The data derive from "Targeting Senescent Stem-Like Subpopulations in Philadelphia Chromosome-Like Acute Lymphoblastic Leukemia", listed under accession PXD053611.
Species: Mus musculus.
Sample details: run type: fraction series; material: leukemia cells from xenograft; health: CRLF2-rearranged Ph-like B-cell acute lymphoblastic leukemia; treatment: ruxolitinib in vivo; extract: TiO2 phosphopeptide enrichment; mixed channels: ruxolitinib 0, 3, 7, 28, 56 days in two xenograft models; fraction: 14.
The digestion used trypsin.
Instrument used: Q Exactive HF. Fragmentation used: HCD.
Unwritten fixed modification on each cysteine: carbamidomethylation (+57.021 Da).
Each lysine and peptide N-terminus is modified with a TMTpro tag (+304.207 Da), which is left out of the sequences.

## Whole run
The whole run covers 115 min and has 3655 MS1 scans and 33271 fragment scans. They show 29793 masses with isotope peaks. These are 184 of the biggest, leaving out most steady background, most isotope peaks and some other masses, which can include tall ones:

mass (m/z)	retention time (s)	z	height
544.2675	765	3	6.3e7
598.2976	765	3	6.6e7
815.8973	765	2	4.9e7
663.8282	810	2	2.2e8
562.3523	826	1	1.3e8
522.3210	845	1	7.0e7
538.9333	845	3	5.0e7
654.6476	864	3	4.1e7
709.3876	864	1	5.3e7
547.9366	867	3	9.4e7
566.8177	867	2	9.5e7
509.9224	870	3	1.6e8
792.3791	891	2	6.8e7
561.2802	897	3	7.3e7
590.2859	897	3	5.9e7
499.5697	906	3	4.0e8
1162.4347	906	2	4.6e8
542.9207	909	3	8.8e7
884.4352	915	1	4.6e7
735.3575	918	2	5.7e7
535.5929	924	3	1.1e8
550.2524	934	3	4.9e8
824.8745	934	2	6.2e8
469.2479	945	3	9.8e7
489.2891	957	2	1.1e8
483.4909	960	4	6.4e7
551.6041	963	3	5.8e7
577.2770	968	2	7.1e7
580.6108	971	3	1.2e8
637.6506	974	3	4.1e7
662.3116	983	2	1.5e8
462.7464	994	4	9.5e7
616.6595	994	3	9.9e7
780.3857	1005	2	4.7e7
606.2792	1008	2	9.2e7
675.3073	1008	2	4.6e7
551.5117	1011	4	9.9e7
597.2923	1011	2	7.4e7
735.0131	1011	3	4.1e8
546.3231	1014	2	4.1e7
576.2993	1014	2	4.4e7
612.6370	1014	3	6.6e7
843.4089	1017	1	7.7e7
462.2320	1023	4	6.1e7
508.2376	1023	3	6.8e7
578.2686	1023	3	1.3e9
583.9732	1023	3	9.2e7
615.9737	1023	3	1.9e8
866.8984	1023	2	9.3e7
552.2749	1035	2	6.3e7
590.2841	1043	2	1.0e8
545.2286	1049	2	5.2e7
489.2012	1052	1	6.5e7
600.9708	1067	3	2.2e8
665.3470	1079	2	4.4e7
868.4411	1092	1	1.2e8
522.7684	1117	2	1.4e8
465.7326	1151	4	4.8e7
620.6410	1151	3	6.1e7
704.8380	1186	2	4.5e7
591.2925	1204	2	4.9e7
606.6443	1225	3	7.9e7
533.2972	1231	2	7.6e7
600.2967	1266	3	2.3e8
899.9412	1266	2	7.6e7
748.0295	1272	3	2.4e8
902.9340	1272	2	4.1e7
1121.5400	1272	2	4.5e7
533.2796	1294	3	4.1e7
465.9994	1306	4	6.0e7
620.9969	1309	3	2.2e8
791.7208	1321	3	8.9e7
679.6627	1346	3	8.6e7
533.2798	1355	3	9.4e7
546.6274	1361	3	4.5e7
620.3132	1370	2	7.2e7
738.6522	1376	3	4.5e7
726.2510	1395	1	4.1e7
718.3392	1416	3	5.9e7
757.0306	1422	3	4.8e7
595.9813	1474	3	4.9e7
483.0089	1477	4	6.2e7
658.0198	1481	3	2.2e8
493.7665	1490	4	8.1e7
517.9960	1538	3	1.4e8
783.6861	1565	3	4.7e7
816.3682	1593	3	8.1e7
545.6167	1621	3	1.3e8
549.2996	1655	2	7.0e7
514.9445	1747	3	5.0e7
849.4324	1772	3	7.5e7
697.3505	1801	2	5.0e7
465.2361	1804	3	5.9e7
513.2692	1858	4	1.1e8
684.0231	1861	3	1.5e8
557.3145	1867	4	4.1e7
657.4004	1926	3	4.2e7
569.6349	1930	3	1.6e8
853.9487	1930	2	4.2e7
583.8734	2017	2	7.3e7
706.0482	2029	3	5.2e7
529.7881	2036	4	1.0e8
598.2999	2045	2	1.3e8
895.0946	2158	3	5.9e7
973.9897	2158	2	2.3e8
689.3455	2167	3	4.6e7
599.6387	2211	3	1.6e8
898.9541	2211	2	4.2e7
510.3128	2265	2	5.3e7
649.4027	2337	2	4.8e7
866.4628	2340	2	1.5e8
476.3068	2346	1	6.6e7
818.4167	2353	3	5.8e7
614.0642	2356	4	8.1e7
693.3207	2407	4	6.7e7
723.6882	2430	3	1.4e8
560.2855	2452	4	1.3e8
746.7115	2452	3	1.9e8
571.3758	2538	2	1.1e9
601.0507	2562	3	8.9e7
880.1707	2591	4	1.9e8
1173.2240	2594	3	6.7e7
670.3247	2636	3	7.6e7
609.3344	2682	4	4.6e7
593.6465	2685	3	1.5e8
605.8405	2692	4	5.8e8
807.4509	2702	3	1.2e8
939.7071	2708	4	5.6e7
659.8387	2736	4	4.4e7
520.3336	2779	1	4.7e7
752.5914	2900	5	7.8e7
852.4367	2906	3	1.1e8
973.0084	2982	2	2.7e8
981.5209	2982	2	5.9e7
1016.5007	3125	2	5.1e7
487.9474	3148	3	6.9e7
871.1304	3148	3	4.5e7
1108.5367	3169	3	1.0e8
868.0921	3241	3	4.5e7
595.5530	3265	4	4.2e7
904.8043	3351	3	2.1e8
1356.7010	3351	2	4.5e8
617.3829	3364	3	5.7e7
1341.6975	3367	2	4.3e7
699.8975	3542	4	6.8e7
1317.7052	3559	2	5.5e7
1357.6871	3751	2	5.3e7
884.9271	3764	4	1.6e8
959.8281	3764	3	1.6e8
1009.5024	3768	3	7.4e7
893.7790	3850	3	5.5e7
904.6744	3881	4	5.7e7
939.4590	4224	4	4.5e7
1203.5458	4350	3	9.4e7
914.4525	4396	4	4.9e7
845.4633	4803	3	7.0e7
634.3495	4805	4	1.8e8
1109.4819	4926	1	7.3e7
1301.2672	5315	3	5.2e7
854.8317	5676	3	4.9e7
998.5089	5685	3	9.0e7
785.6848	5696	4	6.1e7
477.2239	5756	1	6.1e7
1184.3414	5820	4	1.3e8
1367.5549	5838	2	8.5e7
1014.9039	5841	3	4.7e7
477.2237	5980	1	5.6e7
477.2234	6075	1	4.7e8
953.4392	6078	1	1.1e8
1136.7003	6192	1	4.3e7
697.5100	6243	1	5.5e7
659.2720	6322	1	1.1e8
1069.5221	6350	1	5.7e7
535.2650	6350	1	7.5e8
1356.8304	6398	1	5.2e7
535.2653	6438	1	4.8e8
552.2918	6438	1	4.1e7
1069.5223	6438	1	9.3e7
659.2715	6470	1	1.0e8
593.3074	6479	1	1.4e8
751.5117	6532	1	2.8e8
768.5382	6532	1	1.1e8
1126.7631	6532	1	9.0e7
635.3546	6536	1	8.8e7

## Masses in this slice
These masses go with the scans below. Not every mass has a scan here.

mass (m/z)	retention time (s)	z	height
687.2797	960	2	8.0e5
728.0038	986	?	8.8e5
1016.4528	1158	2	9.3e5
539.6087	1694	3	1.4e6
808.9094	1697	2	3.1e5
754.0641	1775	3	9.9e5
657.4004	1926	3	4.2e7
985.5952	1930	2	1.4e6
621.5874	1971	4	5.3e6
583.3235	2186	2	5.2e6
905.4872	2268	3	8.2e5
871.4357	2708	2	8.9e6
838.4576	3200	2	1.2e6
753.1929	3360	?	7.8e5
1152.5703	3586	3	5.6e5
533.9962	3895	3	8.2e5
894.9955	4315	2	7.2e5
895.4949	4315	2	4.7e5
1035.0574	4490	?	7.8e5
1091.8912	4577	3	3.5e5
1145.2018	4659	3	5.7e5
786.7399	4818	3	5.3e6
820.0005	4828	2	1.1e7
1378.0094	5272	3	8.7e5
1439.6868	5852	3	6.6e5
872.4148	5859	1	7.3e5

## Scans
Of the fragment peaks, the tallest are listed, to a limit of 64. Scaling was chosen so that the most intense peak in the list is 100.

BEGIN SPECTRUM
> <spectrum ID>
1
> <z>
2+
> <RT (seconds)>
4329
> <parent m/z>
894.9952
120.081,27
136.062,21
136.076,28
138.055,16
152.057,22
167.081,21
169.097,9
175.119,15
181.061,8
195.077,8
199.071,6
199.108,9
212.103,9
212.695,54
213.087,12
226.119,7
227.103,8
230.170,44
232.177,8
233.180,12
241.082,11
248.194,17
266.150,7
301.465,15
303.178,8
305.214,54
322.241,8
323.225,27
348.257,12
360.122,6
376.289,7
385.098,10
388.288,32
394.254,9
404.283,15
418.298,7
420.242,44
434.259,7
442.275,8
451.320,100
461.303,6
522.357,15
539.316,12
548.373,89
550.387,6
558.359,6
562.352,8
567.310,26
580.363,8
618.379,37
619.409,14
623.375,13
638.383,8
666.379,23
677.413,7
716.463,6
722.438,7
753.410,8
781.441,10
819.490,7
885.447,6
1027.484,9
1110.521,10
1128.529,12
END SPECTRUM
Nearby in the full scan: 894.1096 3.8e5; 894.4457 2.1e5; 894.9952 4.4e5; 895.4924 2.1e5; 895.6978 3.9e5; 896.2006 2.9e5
Interpretation: DFVSCNTLPK [0.99]
Fragment annotation: 120.08 F immonium, 305.21 intact tag, 420.24 b1, 451.32 y1, 539.32 a2, 548.37 y2, 567.31 b2, 638.38 a3, 666.38 b3, 753.41 b4, 1027.48 b6, 1110.52 b7-H2O, 1128.53 b7

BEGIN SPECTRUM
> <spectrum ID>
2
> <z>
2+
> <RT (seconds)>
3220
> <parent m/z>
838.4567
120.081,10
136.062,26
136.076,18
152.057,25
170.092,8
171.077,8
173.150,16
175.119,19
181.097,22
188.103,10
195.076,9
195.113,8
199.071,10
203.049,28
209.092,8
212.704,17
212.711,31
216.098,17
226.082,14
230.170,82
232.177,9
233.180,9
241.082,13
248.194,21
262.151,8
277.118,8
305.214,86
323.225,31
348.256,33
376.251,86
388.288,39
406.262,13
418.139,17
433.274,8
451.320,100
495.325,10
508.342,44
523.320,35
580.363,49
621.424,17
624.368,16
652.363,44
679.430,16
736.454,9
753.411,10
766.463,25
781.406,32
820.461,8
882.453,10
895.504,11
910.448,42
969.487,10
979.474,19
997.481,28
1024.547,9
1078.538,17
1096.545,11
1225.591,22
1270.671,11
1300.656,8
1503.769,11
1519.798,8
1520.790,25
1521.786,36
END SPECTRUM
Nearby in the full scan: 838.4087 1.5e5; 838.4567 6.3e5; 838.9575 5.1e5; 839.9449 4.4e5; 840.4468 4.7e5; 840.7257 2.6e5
Interpretation: AFEEESVEK [0.99]
Fragment annotation: 120.08 F immonium, 277.12 internal FE, 305.21 intact tag, 348.26 a1, 376.25 b1, 451.32 y1, 495.33 a2, 523.32 b2, 580.36 y2, 624.37 a3, 652.36 b3, 679.43 y3, 753.41 a4, 766.46 y4, 781.41 b4, 882.45 a5, 895.50 y5, 910.45 b5, 969.49 a6, 979.47 b6-H2O, 997.48 b6, 1024.55 y6, 1078.54 b7-H2O, 1096.55 b7, 1225.59 b8, 1300.66 y8

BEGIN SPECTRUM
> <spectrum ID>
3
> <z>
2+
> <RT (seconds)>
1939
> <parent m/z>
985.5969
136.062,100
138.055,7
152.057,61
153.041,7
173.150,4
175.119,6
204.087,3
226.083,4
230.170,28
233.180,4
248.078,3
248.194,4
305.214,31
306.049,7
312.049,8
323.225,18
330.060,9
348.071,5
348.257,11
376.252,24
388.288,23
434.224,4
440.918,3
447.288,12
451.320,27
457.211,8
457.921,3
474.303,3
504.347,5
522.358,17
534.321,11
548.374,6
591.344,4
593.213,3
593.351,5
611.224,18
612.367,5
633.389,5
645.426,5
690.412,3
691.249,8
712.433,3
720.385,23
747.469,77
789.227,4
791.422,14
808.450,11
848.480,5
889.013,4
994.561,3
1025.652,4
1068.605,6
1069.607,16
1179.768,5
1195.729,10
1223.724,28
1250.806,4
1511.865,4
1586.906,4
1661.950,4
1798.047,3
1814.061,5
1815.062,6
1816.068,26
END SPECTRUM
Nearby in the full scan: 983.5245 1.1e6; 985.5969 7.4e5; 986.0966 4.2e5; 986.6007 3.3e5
Interpretation: AASGEAKPQAK [0.99]
Fragment annotation: 305.21 intact tag, 348.26 a1, 376.25 b1, 447.29 b2, 451.32 y1, 504.35 y2-H2O, 522.36 y2, 534.32 b3, 591.34 b4, 612.37 b7++, 633.39 y3-NH3, 690.41 internal GEAK, 720.39 b5, 747.47 y4, 791.42 b6, 1179.77 y5, 1195.73 a7, 1223.72 b7, 1250.81 y6

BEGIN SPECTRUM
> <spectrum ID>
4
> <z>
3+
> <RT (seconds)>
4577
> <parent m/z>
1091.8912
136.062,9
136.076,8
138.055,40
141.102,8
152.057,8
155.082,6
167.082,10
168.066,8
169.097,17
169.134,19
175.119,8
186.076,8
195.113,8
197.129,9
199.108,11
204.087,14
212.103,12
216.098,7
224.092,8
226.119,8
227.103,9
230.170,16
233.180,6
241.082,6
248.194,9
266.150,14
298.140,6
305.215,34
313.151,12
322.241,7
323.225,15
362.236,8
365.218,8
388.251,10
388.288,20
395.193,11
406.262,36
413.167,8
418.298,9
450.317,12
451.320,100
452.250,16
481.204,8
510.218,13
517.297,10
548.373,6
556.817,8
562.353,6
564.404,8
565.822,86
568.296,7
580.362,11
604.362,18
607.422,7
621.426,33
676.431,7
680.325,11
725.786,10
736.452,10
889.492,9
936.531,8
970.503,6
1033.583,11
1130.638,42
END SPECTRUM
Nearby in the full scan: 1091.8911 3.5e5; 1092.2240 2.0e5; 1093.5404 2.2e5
Interpretation: TPTPSTPGDTQPNT[Phospho]PAPVPPAEDGIK [0.30]; TPTPST[Phospho]PGDTQPNTPAPVPPAEDGIK [0.30]; TPTPSTPGDT[Phospho]QPNTPAPVPPAEDGIK [0.20]; TPTPS[Phospho]TPGDTQPNTPAPVPPAEDGIK [0.10]
The doubt is over which residue is modified.
Fragment annotation under the best match: 141.10 internal PA-CO, 155.08 internal PG, 169.10 internal PA, 169.13 internal PV-CO, 195.11 internal PP, 197.13 internal PV, 199.11 internal PT, 212.10 internal PN, 226.12 internal QP, 266.15 internal PAP, 298.14 internal PAE, 305.22 intact tag, 365.22 internal PAPV, 395.19 internal PPAE, 406.26 b1, 413.17 internal PAED, 451.32 y1, 510.22 internal PPAED, 517.30 y7++, 556.82 y8-H2O++, 564.40 y2, 565.82 y8++, 604.36 b3, 621.43 y3, 736.45 y4, 889.49 b6, 936.53 y6, 1033.58 y7, 1130.64 y8

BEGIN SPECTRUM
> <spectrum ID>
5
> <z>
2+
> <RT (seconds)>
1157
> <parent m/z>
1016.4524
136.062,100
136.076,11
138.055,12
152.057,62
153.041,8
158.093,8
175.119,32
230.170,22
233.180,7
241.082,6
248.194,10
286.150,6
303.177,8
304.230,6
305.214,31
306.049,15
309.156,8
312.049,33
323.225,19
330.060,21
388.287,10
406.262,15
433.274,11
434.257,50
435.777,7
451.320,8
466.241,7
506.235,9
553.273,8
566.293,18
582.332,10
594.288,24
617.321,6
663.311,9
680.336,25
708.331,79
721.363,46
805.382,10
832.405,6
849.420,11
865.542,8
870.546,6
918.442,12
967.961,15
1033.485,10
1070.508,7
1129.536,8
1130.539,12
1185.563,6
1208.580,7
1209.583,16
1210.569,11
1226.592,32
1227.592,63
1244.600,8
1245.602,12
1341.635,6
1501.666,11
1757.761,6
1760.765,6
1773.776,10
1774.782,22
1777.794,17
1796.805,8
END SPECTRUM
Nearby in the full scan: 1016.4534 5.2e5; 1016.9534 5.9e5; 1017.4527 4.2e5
Interpretation: ECNPPNS[Phospho]QPASYQR [0.99]
Fragment annotation: 136.08 Y immonium, 158.09 y1-NH3, 175.12 y1, 286.15 y2-NH3, 303.18 y2, 305.21 intact tag, 309.16 internal NPP, 406.26 a1, 434.26 b1, 466.24 y3, 553.27 y4, 566.29 a2, 594.29 b2, 680.34 a3, 708.33 b3, 721.36 y6, 805.38 b4, 849.42 y7, 918.44 y8-H3PO4, 1129.54 y10-H3PO4, 1226.59 y11-H3PO4

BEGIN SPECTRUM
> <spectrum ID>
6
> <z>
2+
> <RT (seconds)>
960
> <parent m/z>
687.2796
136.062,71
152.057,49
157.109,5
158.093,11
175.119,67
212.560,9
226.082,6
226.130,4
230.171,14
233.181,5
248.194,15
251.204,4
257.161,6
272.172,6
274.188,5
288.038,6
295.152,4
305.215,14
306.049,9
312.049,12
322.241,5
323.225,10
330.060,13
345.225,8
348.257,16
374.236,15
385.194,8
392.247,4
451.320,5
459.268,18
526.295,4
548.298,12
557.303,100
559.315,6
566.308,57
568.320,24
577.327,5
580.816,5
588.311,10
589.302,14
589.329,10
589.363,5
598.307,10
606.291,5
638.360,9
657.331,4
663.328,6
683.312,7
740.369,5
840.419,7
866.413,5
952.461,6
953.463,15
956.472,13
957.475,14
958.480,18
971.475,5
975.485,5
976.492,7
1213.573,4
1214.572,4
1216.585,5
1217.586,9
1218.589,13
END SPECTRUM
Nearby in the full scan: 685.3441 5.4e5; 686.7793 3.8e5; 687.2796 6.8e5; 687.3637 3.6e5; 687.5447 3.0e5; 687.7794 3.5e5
Interpretation: S[Phospho]M[Oxidation]S[Phospho]ENAVR [0.99]
Fragment annotation: 157.11 y1-H2O, 158.09 y1-NH3, 175.12 y1, 257.16 y2-NH3, 274.19 y2, 305.22 intact tag, 345.23 y3, 459.27 y4, 588.31 y5, 657.33 y6-H3PO4

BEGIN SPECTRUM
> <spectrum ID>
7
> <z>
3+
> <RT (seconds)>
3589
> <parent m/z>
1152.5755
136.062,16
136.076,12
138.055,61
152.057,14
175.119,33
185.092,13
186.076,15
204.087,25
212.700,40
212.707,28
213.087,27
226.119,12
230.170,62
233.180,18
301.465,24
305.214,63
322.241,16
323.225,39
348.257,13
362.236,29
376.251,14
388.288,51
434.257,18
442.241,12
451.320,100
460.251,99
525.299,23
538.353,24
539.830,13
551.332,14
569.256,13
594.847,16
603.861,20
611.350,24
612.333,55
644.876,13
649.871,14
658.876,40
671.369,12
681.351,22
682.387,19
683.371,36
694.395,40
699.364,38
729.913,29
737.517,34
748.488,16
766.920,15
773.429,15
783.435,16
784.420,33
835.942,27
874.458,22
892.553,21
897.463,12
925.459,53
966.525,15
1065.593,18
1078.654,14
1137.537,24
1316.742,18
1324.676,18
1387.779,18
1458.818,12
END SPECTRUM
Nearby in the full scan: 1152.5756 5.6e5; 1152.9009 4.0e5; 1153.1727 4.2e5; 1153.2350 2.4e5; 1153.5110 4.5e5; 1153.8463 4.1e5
Interpretation: GYSSPEPDIQDSSGSEAQSVKPS[Phospho]TRR as its M+2 isotope [0.20]; GYSSPEPDIQDS[Phospho]SGSEAQSVKPSTRR as its M+2 isotope [0.15]; GYSSPEPDIQDSSGSEAQS[Phospho]VKPSTRR as its M+2 isotope [0.15]; GYSSPEPDIQDSSGSEAQSVKPST[Phospho]RR as its M+2 isotope [0.15]
The doubt is over which residue is modified.
Fragment annotation under the best match: 136.08 Y immonium, 175.12 y1, 305.21 intact tag, 362.24 b1, 525.30 b2, 612.33 b3, 671.37 a4, 681.35 b4-H2O, 699.36 b4, 897.46 a6, 925.46 b6, 1137.54 b8

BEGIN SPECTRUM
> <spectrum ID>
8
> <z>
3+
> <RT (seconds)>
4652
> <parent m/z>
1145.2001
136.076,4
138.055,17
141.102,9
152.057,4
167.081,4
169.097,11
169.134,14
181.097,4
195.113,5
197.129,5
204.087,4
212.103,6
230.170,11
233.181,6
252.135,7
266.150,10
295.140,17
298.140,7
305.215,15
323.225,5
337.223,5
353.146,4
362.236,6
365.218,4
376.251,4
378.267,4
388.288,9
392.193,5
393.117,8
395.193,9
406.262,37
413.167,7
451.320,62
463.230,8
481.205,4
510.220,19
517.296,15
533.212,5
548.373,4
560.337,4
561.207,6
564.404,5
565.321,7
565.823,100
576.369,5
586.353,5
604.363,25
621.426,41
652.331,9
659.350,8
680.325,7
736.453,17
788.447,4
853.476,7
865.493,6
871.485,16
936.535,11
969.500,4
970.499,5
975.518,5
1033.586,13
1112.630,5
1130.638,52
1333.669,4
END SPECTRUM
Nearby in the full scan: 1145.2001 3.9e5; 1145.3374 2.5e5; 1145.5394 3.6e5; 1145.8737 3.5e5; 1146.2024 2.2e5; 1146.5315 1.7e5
Interpretation: TPTPST[Phospho]PGDT[Phospho]QPNT[Phospho]PAPVPPAEDGIK [0.85]
Fragment annotation: 141.10 internal PA-CO, 169.10 internal PA, 169.13 internal PV-CO, 195.11 internal PP, 197.13 internal PV, 212.10 internal PN, 266.15 internal PAP, 298.14 internal PAE, 305.22 intact tag, 365.22 internal PAPV, 378.27 a1, 393.12 internal PNT[Phospho], 395.19 internal PPAE, 406.26 b1, 413.17 internal PAED, 451.32 y1, 510.22 internal PPAED, 517.30 y7++, 561.21 internal PNT[Phospho]PA, 564.40 y2, 565.82 y8++, 576.37 a3, 586.35 b3-H2O, 604.36 b3, 621.43 y3, 736.45 y4, 788.45 b5, 865.49 y5, 871.49 b6-H3PO4, 936.54 y6, 1033.59 y7, 1112.63 y8-H2O, 1130.64 y8

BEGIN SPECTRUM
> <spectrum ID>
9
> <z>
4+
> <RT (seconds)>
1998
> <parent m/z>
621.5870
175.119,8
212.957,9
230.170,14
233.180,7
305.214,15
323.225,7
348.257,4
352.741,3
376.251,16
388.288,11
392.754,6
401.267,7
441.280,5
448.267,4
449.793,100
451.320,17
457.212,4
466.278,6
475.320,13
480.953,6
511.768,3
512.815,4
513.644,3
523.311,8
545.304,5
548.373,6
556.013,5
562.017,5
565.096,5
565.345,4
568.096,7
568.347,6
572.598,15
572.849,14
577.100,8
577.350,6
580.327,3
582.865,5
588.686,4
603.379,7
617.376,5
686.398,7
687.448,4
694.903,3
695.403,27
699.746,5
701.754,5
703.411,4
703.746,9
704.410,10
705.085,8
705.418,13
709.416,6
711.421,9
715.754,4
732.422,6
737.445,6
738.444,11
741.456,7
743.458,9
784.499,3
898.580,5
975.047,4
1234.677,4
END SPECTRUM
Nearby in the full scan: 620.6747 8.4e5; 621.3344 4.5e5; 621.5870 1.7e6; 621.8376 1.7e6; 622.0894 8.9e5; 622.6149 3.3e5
Interpretation: AVQEKS[Phospho]SS[Phospho]PPPRK [0.75]; AVQEKS[Phospho]S[Phospho]SPPPRK [0.10]; AVQEKSS[Phospho]S[Phospho]PPPRK [0.10]
The doubt is over which residue is modified.
Fragment annotation under the best match: 305.21 intact tag, 348.26 a1, 352.74 y3++, 376.25 b1, 392.75 y4-NH3++, 401.27 y4++, 441.28 y5-NH3++, 448.27 internal PPPR, 449.79 y5++, 451.32 y1, 475.32 b2, 582.87 b5++, 603.38 b3, 617.38 b6-H3PO4++, 687.45 y3-NH3, 732.42 b4, 784.50 y4-NH3, 898.58 y5

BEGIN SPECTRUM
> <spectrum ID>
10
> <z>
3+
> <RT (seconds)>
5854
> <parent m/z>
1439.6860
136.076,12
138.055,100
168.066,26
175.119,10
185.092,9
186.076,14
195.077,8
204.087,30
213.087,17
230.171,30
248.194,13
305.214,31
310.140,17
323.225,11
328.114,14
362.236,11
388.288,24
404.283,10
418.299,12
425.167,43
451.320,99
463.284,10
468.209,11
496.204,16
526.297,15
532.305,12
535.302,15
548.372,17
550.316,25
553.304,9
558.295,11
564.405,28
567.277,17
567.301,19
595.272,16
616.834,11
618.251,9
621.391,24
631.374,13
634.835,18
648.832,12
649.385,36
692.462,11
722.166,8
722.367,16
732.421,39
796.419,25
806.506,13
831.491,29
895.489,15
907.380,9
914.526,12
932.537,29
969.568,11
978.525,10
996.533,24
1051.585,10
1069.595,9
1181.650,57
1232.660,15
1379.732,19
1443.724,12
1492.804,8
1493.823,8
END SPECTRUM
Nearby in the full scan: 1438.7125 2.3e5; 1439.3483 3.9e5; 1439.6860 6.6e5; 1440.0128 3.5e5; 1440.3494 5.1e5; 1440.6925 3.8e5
Interpretation: GTSVM[Oxidation]VTHYFLPPDDAVQS[Phospho]DDDSGTVPDYNQLK as its M+1 isotope [0.40]; GTSVM[Oxidation]VTHYFLPPDDAVQSDDDS[Phospho]GTVPDYNQLK as its M+1 isotope [0.40]; GTSVM[Oxidation]VTHYFLPPDDAVQSDDDSGT[Phospho]VPDYNQLK as its M+1 isotope [0.20]
The doubt is over which residue is modified.
Fragment annotation under the best match: 136.08 Y immonium, 305.21 intact tag, 310.14 internal PPD, 328.11 internal PDD, 362.24 b1, 425.17 internal PPDD, 451.32 y1, 463.28 b2, 496.20 internal PPDDA, 532.31 b3-H2O, 550.32 b3, 558.30 b8-H2O++, 564.41 y2, 567.30 b8++, 595.27 internal PPDDAV, 618.25 internal PDYNQ, 621.39 a4, 631.37 b4-H2O, 648.83 b9++, 649.39 b4, 692.46 y3, 722.37 b10++, 732.42 b5-CH4SO, 796.42 b5, 806.51 y4, 831.49 b6-CH4SO, 895.49 b6, 932.54 b7-CH4SO, 969.57 y5, 978.53 b7-H2O, 996.53 b7, 1069.60 b8-CH4SO, 1181.65 y7, 1232.66 b9-CH4SO, 1379.73 b10-CH4SO, 1443.72 b10, 1492.80 b11-CH4SO

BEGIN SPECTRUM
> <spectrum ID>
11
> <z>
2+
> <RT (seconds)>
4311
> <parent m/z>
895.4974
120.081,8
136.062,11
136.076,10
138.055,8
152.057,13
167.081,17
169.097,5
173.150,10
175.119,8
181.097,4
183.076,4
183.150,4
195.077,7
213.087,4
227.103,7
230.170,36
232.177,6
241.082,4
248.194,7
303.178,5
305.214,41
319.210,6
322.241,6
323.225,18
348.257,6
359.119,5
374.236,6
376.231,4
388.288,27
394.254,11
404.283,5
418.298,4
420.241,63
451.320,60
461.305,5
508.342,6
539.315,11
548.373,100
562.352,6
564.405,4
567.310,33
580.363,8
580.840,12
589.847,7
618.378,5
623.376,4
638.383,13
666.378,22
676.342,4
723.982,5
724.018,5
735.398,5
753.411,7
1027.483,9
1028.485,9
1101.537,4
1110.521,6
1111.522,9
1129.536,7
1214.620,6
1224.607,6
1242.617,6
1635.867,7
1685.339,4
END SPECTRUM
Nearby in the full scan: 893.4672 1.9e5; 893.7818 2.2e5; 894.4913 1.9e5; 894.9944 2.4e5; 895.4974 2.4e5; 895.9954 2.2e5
Interpretation: DFVSCNTLPK as its M+1 isotope [0.99]
Fragment annotation: 120.08 F immonium, 305.21 intact tag, 420.24 b1, 451.32 y1, 539.32 a2, 548.37 y2, 567.31 b2, 638.38 a3, 666.38 b3, 735.40 b4-H2O, 753.41 b4, 1027.48 b6, 1028.49 b6 iso1, 1110.52 b7-H2O, 1111.52 b7-H2O iso1

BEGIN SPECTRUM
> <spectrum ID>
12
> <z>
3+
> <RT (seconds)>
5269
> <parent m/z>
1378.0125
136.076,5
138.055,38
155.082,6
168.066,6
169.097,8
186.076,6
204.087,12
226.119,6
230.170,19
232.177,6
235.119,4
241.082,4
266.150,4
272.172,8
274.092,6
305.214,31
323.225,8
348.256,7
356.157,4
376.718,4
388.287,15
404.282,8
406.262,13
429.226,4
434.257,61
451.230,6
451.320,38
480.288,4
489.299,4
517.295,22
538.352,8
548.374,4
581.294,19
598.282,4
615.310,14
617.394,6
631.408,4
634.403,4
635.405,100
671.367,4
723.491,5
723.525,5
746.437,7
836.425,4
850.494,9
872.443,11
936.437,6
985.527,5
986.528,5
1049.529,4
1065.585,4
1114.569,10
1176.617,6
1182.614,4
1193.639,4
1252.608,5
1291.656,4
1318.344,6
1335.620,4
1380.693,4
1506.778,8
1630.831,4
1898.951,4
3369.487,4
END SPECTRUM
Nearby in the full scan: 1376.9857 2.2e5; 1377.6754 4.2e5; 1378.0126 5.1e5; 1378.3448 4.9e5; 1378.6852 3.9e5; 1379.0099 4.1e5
Interpretation: EM[Oxidation]PGSNIESS[Phospho]PEVEERPAVLSALDQSQSQPSK as its M+1 isotope [0.45]; EM[Oxidation]PGSNIESSPEVEERPAVLS[Phospho]ALDQSQSQPSK as its M+1 isotope [0.25]; EM[Oxidation]PGSNIES[Phospho]SPEVEERPAVLSALDQSQSQPSK as its M+1 isotope [0.20]
The doubt is over which residue is modified.
Fragment annotation under the best match: 155.08 internal PG, 169.10 internal PA, 226.12 internal QP, 305.21 intact tag, 356.16 internal PGSN, 406.26 a1, 434.26 b1, 451.32 y1, 517.30 b2-CH4SO, 538.35 y2, 581.29 b2, 598.28 internal PGSNIE, 617.39 y3-H2O, 635.41 y3, 671.37 b4-CH4SO, 746.44 y4-NH3, 850.49 y5, 872.44 b6-CH4SO, 936.44 b6, 985.53 b7-CH4SO, 986.53 b7-CH4SO iso1, 1049.53 b7, 1065.59 y7, 1114.57 b8-CH4SO, 1176.62 y8-NH3, 1193.64 y8, 1291.66 y9-NH3

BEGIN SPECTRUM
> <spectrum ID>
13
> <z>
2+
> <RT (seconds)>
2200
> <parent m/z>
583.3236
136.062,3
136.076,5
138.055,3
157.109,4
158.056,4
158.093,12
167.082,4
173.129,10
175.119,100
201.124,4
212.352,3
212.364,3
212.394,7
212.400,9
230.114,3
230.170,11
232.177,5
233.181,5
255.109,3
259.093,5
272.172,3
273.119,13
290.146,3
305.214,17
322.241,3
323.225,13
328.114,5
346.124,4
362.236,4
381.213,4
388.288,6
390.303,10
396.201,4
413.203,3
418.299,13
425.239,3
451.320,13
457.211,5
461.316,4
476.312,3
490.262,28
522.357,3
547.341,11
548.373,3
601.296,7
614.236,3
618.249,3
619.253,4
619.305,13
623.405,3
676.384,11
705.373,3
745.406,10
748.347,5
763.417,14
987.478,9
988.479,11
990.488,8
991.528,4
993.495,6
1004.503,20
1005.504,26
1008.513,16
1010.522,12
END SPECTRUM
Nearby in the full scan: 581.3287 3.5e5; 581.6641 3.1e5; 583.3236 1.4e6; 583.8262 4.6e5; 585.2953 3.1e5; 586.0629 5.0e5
Interpretation: IEESIDR [0.90]; LEESLDR [0.10]
I/L variants: identical fragment masses.
Fragment annotation under the best match: 157.11 y1-H2O, 158.09 y1-NH3, 173.13 internal SI-CO, 175.12 y1, 201.12 internal SI, 259.09 internal EE, 273.12 y2-NH3, 290.15 y2, 305.21 intact tag, 328.11 internal EES-H2O, 346.12 internal EES, 390.30 a1, 418.30 b1, 490.26 y4, 547.34 b2, 601.30 y5-H2O, 619.31 y5, 676.38 b3, 745.41 b4-H2O, 748.35 y6, 763.42 b4, 991.53 b6

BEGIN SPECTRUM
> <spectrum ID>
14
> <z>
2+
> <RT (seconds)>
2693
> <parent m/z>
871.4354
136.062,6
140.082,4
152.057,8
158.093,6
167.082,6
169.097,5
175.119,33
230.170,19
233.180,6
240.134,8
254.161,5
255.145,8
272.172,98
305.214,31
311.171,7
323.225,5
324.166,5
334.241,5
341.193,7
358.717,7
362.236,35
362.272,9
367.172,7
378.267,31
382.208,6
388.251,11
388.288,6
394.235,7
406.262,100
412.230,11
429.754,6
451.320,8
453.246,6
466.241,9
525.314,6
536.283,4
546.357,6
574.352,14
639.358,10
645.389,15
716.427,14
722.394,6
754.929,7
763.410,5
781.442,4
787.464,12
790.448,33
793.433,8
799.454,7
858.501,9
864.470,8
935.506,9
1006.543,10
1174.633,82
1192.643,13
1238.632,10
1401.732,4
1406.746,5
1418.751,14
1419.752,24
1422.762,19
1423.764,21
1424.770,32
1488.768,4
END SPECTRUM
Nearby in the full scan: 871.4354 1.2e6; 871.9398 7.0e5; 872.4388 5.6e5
Interpretation: TPAAAAAM[Oxidation]NLAS[Phospho]PR [0.99]
Fragment annotation: 158.09 y1-NH3, 169.10 internal PA, 175.12 y1, 240.13 internal PAA, 254.16 y2-H2O, 255.15 y2-NH3, 272.17 y2, 305.21 intact tag, 311.17 internal PAAA, 341.19 y3-H3PO4, 378.27 a1, 382.21 internal PAAAA, 406.26 b1, 412.23 y4-H3PO4, 453.25 internal PAAAAA, 525.31 y5-H3PO4, 546.36 a3, 574.35 b3, 639.36 y6-H3PO4, 645.39 b4, 716.43 b5, 787.46 b6, 858.50 b7, 1238.63 y13-H3PO4

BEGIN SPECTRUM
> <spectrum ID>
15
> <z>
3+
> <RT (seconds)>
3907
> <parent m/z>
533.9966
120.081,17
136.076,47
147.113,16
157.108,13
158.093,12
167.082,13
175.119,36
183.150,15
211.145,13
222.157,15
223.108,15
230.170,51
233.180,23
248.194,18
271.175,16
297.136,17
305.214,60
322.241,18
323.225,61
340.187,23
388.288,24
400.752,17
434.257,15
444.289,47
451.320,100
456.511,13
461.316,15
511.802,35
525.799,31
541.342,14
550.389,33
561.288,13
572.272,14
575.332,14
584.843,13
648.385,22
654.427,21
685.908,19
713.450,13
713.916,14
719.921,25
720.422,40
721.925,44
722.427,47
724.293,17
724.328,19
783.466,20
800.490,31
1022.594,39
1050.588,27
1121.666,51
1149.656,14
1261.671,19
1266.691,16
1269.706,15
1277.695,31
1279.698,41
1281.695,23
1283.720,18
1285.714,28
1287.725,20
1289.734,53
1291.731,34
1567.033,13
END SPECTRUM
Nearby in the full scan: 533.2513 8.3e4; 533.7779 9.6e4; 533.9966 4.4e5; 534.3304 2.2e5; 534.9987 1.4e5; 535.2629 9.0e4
Interpretation: RPLESYVK [0.95]
Fragment annotation: 136.08 Y immonium, 271.18 b2-NH3++, 305.21 intact tag, 340.19 internal PLE, 400.75 b4++, 451.32 y1, 461.32 b1, 525.80 b6++, 541.34 b2-NH3, 550.39 y2, 575.33 b7++, 654.43 b3-NH3, 713.45 y3, 783.47 b4-NH3, 800.49 b4, 1022.59 a6, 1050.59 b6, 1121.67 a7, 1149.66 b7

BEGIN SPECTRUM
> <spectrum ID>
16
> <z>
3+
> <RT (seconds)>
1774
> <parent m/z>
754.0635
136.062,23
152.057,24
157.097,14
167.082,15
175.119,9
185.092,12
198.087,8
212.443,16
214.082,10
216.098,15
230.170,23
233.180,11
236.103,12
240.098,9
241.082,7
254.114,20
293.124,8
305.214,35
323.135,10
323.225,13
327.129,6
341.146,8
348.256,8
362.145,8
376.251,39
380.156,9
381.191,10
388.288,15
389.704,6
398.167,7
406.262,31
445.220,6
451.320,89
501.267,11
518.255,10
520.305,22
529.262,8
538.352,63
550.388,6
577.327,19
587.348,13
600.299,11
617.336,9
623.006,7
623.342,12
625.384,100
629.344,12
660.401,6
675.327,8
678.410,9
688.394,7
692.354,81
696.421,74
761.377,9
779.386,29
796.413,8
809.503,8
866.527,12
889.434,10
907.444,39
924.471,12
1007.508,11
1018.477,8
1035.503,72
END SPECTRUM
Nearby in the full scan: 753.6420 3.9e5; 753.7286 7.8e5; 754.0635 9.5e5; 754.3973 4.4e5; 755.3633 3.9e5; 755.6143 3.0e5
Interpretation: EEESAGGT[Phospho]KGSSK as its M+1 isotope [0.20]; EEESAGGTKGS[Phospho]SK as its M+1 isotope [0.15]; EEES[Phospho]AGGTKGSSK as its M+1 isotope [0.10]
The doubt is over which residue is modified.
Fragment annotation under the best match: 198.09 internal SAG-H2O, 216.10 internal SAG, 305.21 intact tag, 406.26 a1, 451.32 y1, 538.35 y2, 625.38 y3, 692.35 b3, 761.38 b4-H2O, 779.39 b4, 889.43 b6-H2O, 907.44 b6

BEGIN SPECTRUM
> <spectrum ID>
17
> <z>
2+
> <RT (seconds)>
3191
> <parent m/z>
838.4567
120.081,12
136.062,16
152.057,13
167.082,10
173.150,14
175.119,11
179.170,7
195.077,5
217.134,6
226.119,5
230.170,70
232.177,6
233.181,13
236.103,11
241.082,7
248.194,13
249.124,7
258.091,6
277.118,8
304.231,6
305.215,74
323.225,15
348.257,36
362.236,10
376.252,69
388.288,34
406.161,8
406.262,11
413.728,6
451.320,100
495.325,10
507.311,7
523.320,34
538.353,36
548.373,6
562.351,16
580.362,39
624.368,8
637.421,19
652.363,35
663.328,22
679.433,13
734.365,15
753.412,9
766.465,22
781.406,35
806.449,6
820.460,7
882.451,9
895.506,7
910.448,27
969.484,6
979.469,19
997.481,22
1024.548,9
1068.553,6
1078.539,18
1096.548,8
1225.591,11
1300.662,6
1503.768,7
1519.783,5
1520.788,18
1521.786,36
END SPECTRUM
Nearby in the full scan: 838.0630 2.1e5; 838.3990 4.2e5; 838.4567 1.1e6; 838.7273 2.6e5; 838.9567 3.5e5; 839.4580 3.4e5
Same precursor as scan 2 and at about the same time. Recurring here: that scan's b8, y1, y2, y3, y4, y5, y6 and y8.
Interpretation: AFEEESVEK [0.99]
Fragment annotation: 120.08 F immonium, 249.12 internal FE-CO, 277.12 internal FE, 305.22 intact tag, 348.26 a1, 376.25 b1, 406.16 internal FEE, 451.32 y1, 495.33 a2, 523.32 b2, 562.35 y2-H2O, 580.36 y2, 624.37 a3, 652.36 b3, 679.43 y3, 753.41 a4, 766.47 y4, 781.41 b4, 882.45 a5, 895.51 y5, 910.45 b5, 969.48 a6, 979.47 b6-H2O, 997.48 b6, 1024.55 y6, 1068.55 a7, 1078.54 b7-H2O, 1096.55 b7, 1225.59 b8, 1300.66 y8

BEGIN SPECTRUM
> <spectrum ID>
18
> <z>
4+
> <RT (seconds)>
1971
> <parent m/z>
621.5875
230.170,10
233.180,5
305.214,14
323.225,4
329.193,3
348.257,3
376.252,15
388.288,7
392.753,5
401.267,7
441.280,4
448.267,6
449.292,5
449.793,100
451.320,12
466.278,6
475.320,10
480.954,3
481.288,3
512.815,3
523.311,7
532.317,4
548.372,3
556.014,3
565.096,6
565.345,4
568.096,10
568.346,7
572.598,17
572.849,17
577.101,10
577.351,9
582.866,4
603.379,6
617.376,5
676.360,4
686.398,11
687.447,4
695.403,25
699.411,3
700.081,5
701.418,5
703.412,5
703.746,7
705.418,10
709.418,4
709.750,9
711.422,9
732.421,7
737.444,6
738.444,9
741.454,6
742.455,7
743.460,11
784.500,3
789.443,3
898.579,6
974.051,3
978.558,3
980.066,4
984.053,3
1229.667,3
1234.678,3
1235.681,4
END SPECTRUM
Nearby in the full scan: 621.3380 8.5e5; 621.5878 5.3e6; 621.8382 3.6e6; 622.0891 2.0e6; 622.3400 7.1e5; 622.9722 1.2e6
Interpretation: AVQEKS[Phospho]SS[Phospho]PPPRK [0.75]; AVQEKS[Phospho]S[Phospho]SPPPRK [0.10]; AVQEKSS[Phospho]S[Phospho]PPPRK [0.10]
The doubt is over which residue is modified.
Fragment annotation under the best match: 305.21 intact tag, 348.26 a1, 376.25 b1, 392.75 y4-NH3++, 401.27 y4++, 441.28 y5-NH3++, 448.27 internal PPPR, 449.79 y5++, 451.32 y1, 475.32 b2, 582.87 b5++, 603.38 b3, 617.38 b6-H3PO4++, 687.45 y3-NH3, 732.42 b4, 784.50 y4-NH3, 898.58 y5

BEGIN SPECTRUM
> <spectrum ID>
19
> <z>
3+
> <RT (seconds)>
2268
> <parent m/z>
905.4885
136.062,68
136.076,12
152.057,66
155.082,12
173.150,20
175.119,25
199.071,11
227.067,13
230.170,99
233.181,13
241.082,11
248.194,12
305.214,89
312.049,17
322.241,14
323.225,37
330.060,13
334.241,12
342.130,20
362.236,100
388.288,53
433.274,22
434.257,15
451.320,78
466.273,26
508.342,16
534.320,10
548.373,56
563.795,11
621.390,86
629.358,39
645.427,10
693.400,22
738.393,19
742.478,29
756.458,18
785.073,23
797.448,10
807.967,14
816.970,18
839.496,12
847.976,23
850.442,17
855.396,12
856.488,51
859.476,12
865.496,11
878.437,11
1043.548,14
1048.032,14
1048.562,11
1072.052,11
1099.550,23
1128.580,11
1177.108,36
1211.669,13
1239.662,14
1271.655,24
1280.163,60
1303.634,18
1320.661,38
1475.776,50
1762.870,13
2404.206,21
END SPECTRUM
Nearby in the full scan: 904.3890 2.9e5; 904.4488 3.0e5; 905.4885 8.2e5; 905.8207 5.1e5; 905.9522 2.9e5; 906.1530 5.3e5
Interpretation: GPP[Oxidation]GPAGTNGIP[Oxidation]GTRGPSGEP[Oxidation]GK [0.40]
Fragment annotation: 305.21 intact tag, 334.24 a1, 362.24 b1, 451.32 y1, 508.34 y2, 621.39 y3, 629.36 b4, 738.39 y12++, 785.07 y22+++, 797.45 b6, 1043.55 y19++, 1048.56 y8, 1072.05 y20++, 1128.58 y21++, 1177.11 y22++, 1211.67 a11, 1239.66 b11, 1475.78 y12

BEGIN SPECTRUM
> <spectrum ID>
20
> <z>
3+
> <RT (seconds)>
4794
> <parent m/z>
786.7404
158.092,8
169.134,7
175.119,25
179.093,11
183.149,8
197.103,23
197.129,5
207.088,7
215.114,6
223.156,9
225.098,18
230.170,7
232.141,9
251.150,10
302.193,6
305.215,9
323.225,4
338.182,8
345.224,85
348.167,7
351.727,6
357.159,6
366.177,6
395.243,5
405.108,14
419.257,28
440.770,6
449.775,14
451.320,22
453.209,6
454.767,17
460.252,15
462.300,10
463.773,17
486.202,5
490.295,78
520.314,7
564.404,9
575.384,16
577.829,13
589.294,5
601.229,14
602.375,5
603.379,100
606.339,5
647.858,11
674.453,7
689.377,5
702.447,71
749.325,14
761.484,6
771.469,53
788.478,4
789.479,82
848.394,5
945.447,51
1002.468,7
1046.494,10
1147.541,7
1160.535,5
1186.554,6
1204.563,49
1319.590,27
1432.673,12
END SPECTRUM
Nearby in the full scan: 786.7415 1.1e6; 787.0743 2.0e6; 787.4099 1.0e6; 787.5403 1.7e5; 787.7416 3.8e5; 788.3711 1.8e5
Interpretation: NALVSHLDGTTPVCEDIGR [0.99]
Fragment annotation: 158.09 y1-NH3, 169.13 internal PV-CO, 175.12 y1, 197.10 internal SH-CO, 197.13 internal PV, 207.09 internal SH-H2O, 215.11 y2-NH3, 223.16 internal HL-CO, 225.10 internal SH, 232.14 y2, 251.15 internal HL, 305.22 intact tag, 338.18 internal SHL, 345.22 y3, 357.16 internal PVC, 366.18 internal HLD, 405.11 internal CED, 419.26 b1, 453.21 internal SHLD, 454.77 b6-H2O++, 460.25 y4, 462.30 a2, 463.77 b6++, 486.20 internal PVCE, 490.30 b2, 520.31 b7++, 575.38 a3, 577.83 b8++, 589.29 y5, 601.23 internal PVCED, 603.38 b3, 606.34 b9++, 647.86 b10-H2O++, 674.45 a4, 702.45 b4, 749.33 y6, 761.48 a5, 771.47 b5-H2O, 789.48 b5, 848.39 y7, 945.45 y8, 1046.49 y9, 1147.54 y10, 1186.55 y11-H2O, 1204.56 y11, 1319.59 y12, 1432.67 y13

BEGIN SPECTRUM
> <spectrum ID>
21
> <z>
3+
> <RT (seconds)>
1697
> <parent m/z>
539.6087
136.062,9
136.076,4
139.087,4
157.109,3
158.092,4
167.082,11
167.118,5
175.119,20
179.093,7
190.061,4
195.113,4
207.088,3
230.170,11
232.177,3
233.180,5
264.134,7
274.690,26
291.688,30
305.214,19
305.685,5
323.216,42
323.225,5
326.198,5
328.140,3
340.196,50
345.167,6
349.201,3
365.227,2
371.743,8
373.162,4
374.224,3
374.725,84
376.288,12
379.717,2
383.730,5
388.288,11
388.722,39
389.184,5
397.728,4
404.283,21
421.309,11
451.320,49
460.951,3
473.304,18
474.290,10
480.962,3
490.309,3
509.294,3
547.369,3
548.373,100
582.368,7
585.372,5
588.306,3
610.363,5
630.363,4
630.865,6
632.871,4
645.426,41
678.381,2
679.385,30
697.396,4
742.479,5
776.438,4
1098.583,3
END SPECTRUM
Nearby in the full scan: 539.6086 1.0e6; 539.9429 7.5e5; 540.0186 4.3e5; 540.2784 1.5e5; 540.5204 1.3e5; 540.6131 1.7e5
Interpretation: VS[Phospho]HS[Phospho]PPPK [0.99]
Fragment annotation: 167.12 internal PP-CO, 195.11 internal PP, 274.69 y2++, 305.21 intact tag, 305.69 b3-H3PO4++, 323.22 y3++, 371.74 y4++, 376.29 a1, 389.18 b4-H3PO4++, 404.28 b1, 451.32 y1, 473.30 b2-H3PO4, 548.37 y2, 610.36 b3-H3PO4, 645.43 y3, 742.48 y4

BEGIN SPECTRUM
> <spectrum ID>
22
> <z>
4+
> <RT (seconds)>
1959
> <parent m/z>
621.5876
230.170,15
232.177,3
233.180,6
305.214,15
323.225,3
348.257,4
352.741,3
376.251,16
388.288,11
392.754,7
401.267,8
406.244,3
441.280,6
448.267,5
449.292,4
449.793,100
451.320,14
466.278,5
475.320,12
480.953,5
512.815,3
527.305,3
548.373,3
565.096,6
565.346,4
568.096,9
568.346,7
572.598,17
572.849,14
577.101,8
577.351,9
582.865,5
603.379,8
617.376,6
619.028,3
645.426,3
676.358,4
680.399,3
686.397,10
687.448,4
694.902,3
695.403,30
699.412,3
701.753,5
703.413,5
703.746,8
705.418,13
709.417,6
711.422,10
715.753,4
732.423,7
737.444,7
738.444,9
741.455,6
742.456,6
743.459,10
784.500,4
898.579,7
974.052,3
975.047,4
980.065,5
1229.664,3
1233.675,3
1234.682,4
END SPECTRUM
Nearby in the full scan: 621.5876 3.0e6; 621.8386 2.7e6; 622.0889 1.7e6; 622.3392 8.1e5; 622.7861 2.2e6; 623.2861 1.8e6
Interpretation: AVQEKS[Phospho]SS[Phospho]PPPRK [0.75]; AVQEKS[Phospho]S[Phospho]SPPPRK [0.10]; AVQEKSS[Phospho]S[Phospho]PPPRK [0.10]
The doubt is over which residue is modified.
Fragment annotation under the best match: 305.21 intact tag, 348.26 a1, 352.74 y3++, 376.25 b1, 392.75 y4-NH3++, 401.27 y4++, 441.28 y5-NH3++, 448.27 internal PPPR, 449.79 y5++, 451.32 y1, 475.32 b2, 582.87 b5++, 603.38 b3, 617.38 b6-H3PO4++, 687.45 y3-NH3, 732.42 b4, 784.50 y4-NH3, 898.58 y5

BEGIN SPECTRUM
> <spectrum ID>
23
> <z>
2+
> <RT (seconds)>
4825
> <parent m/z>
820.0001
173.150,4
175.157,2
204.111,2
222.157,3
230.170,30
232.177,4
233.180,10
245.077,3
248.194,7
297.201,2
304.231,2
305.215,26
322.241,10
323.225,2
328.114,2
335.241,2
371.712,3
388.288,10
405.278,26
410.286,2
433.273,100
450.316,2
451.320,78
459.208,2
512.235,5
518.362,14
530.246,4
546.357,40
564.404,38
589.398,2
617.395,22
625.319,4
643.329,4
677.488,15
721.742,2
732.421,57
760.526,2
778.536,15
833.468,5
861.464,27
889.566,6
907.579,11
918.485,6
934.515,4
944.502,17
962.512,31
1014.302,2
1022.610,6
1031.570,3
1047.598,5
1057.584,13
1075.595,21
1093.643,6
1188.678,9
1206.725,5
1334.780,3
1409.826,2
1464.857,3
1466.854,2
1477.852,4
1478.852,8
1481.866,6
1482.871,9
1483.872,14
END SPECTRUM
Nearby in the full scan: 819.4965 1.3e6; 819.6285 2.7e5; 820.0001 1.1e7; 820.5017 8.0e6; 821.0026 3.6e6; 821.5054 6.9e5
Interpretation: QLADETLLK [0.99]
Fragment annotation: 245.08 internal DE, 305.22 intact tag, 405.28 a1, 433.27 b1, 451.32 y1, 459.21 internal DETL, 518.36 a2, 546.36 b2, 564.40 y2, 589.40 a3, 617.40 b3, 677.49 y3, 732.42 b4, 760.53 y4-H2O, 778.54 y4, 833.47 a5, 861.46 b5, 889.57 y5-H2O, 907.58 y5, 934.52 a6, 944.50 b6-H2O, 962.51 b6, 1022.61 y6, 1047.60 a7, 1057.58 b7-H2O, 1075.60 b7, 1093.64 y7, 1188.68 b8, 1206.73 y8

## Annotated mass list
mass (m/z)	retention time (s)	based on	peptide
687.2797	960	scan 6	S[Phospho]M[Oxidation]S[Phospho]ENAVR
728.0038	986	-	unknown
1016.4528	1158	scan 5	ECNPPNS[Phospho]QPASYQR
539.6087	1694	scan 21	VS[Phospho]HS[Phospho]PPPK
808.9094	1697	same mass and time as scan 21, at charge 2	VS[Phospho]HS[Phospho]PPPK
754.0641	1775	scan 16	EEESAGGT[Phospho]KGSSK as its M+1 isotope (only a guess)
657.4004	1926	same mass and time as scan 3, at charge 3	AASGEAKPQAK
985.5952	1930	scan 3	AASGEAKPQAK
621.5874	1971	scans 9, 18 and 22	AVQEKS[Phospho]SS[Phospho]PPPRK (site uncertain)
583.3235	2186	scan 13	IEESIDR
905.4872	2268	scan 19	GPP[Oxidation]GPAGTNGIP[Oxidation]GTRGPSGEP[Oxidation]GK (only a guess)
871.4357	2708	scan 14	TPAAAAAM[Oxidation]NLAS[Phospho]PR
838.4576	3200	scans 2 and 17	AFEEESVEK
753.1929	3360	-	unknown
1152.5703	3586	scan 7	GYSSPEPDIQDSSGSEAQSVKPS[Phospho]TRR as its M+2 isotope (only a guess)
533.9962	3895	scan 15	RPLESYVK
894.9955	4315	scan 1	DFVSCNTLPK
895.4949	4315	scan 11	DFVSCNTLPK as its M+1 isotope
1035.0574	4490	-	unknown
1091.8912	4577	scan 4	TPTPSTPGDTQPNT[Phospho]PAPVPPAEDGIK (site uncertain)
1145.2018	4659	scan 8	TPTPST[Phospho]PGDT[Phospho]QPNT[Phospho]PAPVPPAEDGIK
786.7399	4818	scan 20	NALVSHLDGTTPVCEDIGR
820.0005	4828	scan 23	QLADETLLK
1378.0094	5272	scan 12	EM[Oxidation]PGSNIESS[Phospho]PEVEERPAVLSALDQSQSQPSK as its M+1 isotope (site uncertain)
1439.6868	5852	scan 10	GTSVM[Oxidation]VTHYFLPPDDAVQS[Phospho]DDDSGTVPDYNQLK as its M+1 isotope (site uncertain)
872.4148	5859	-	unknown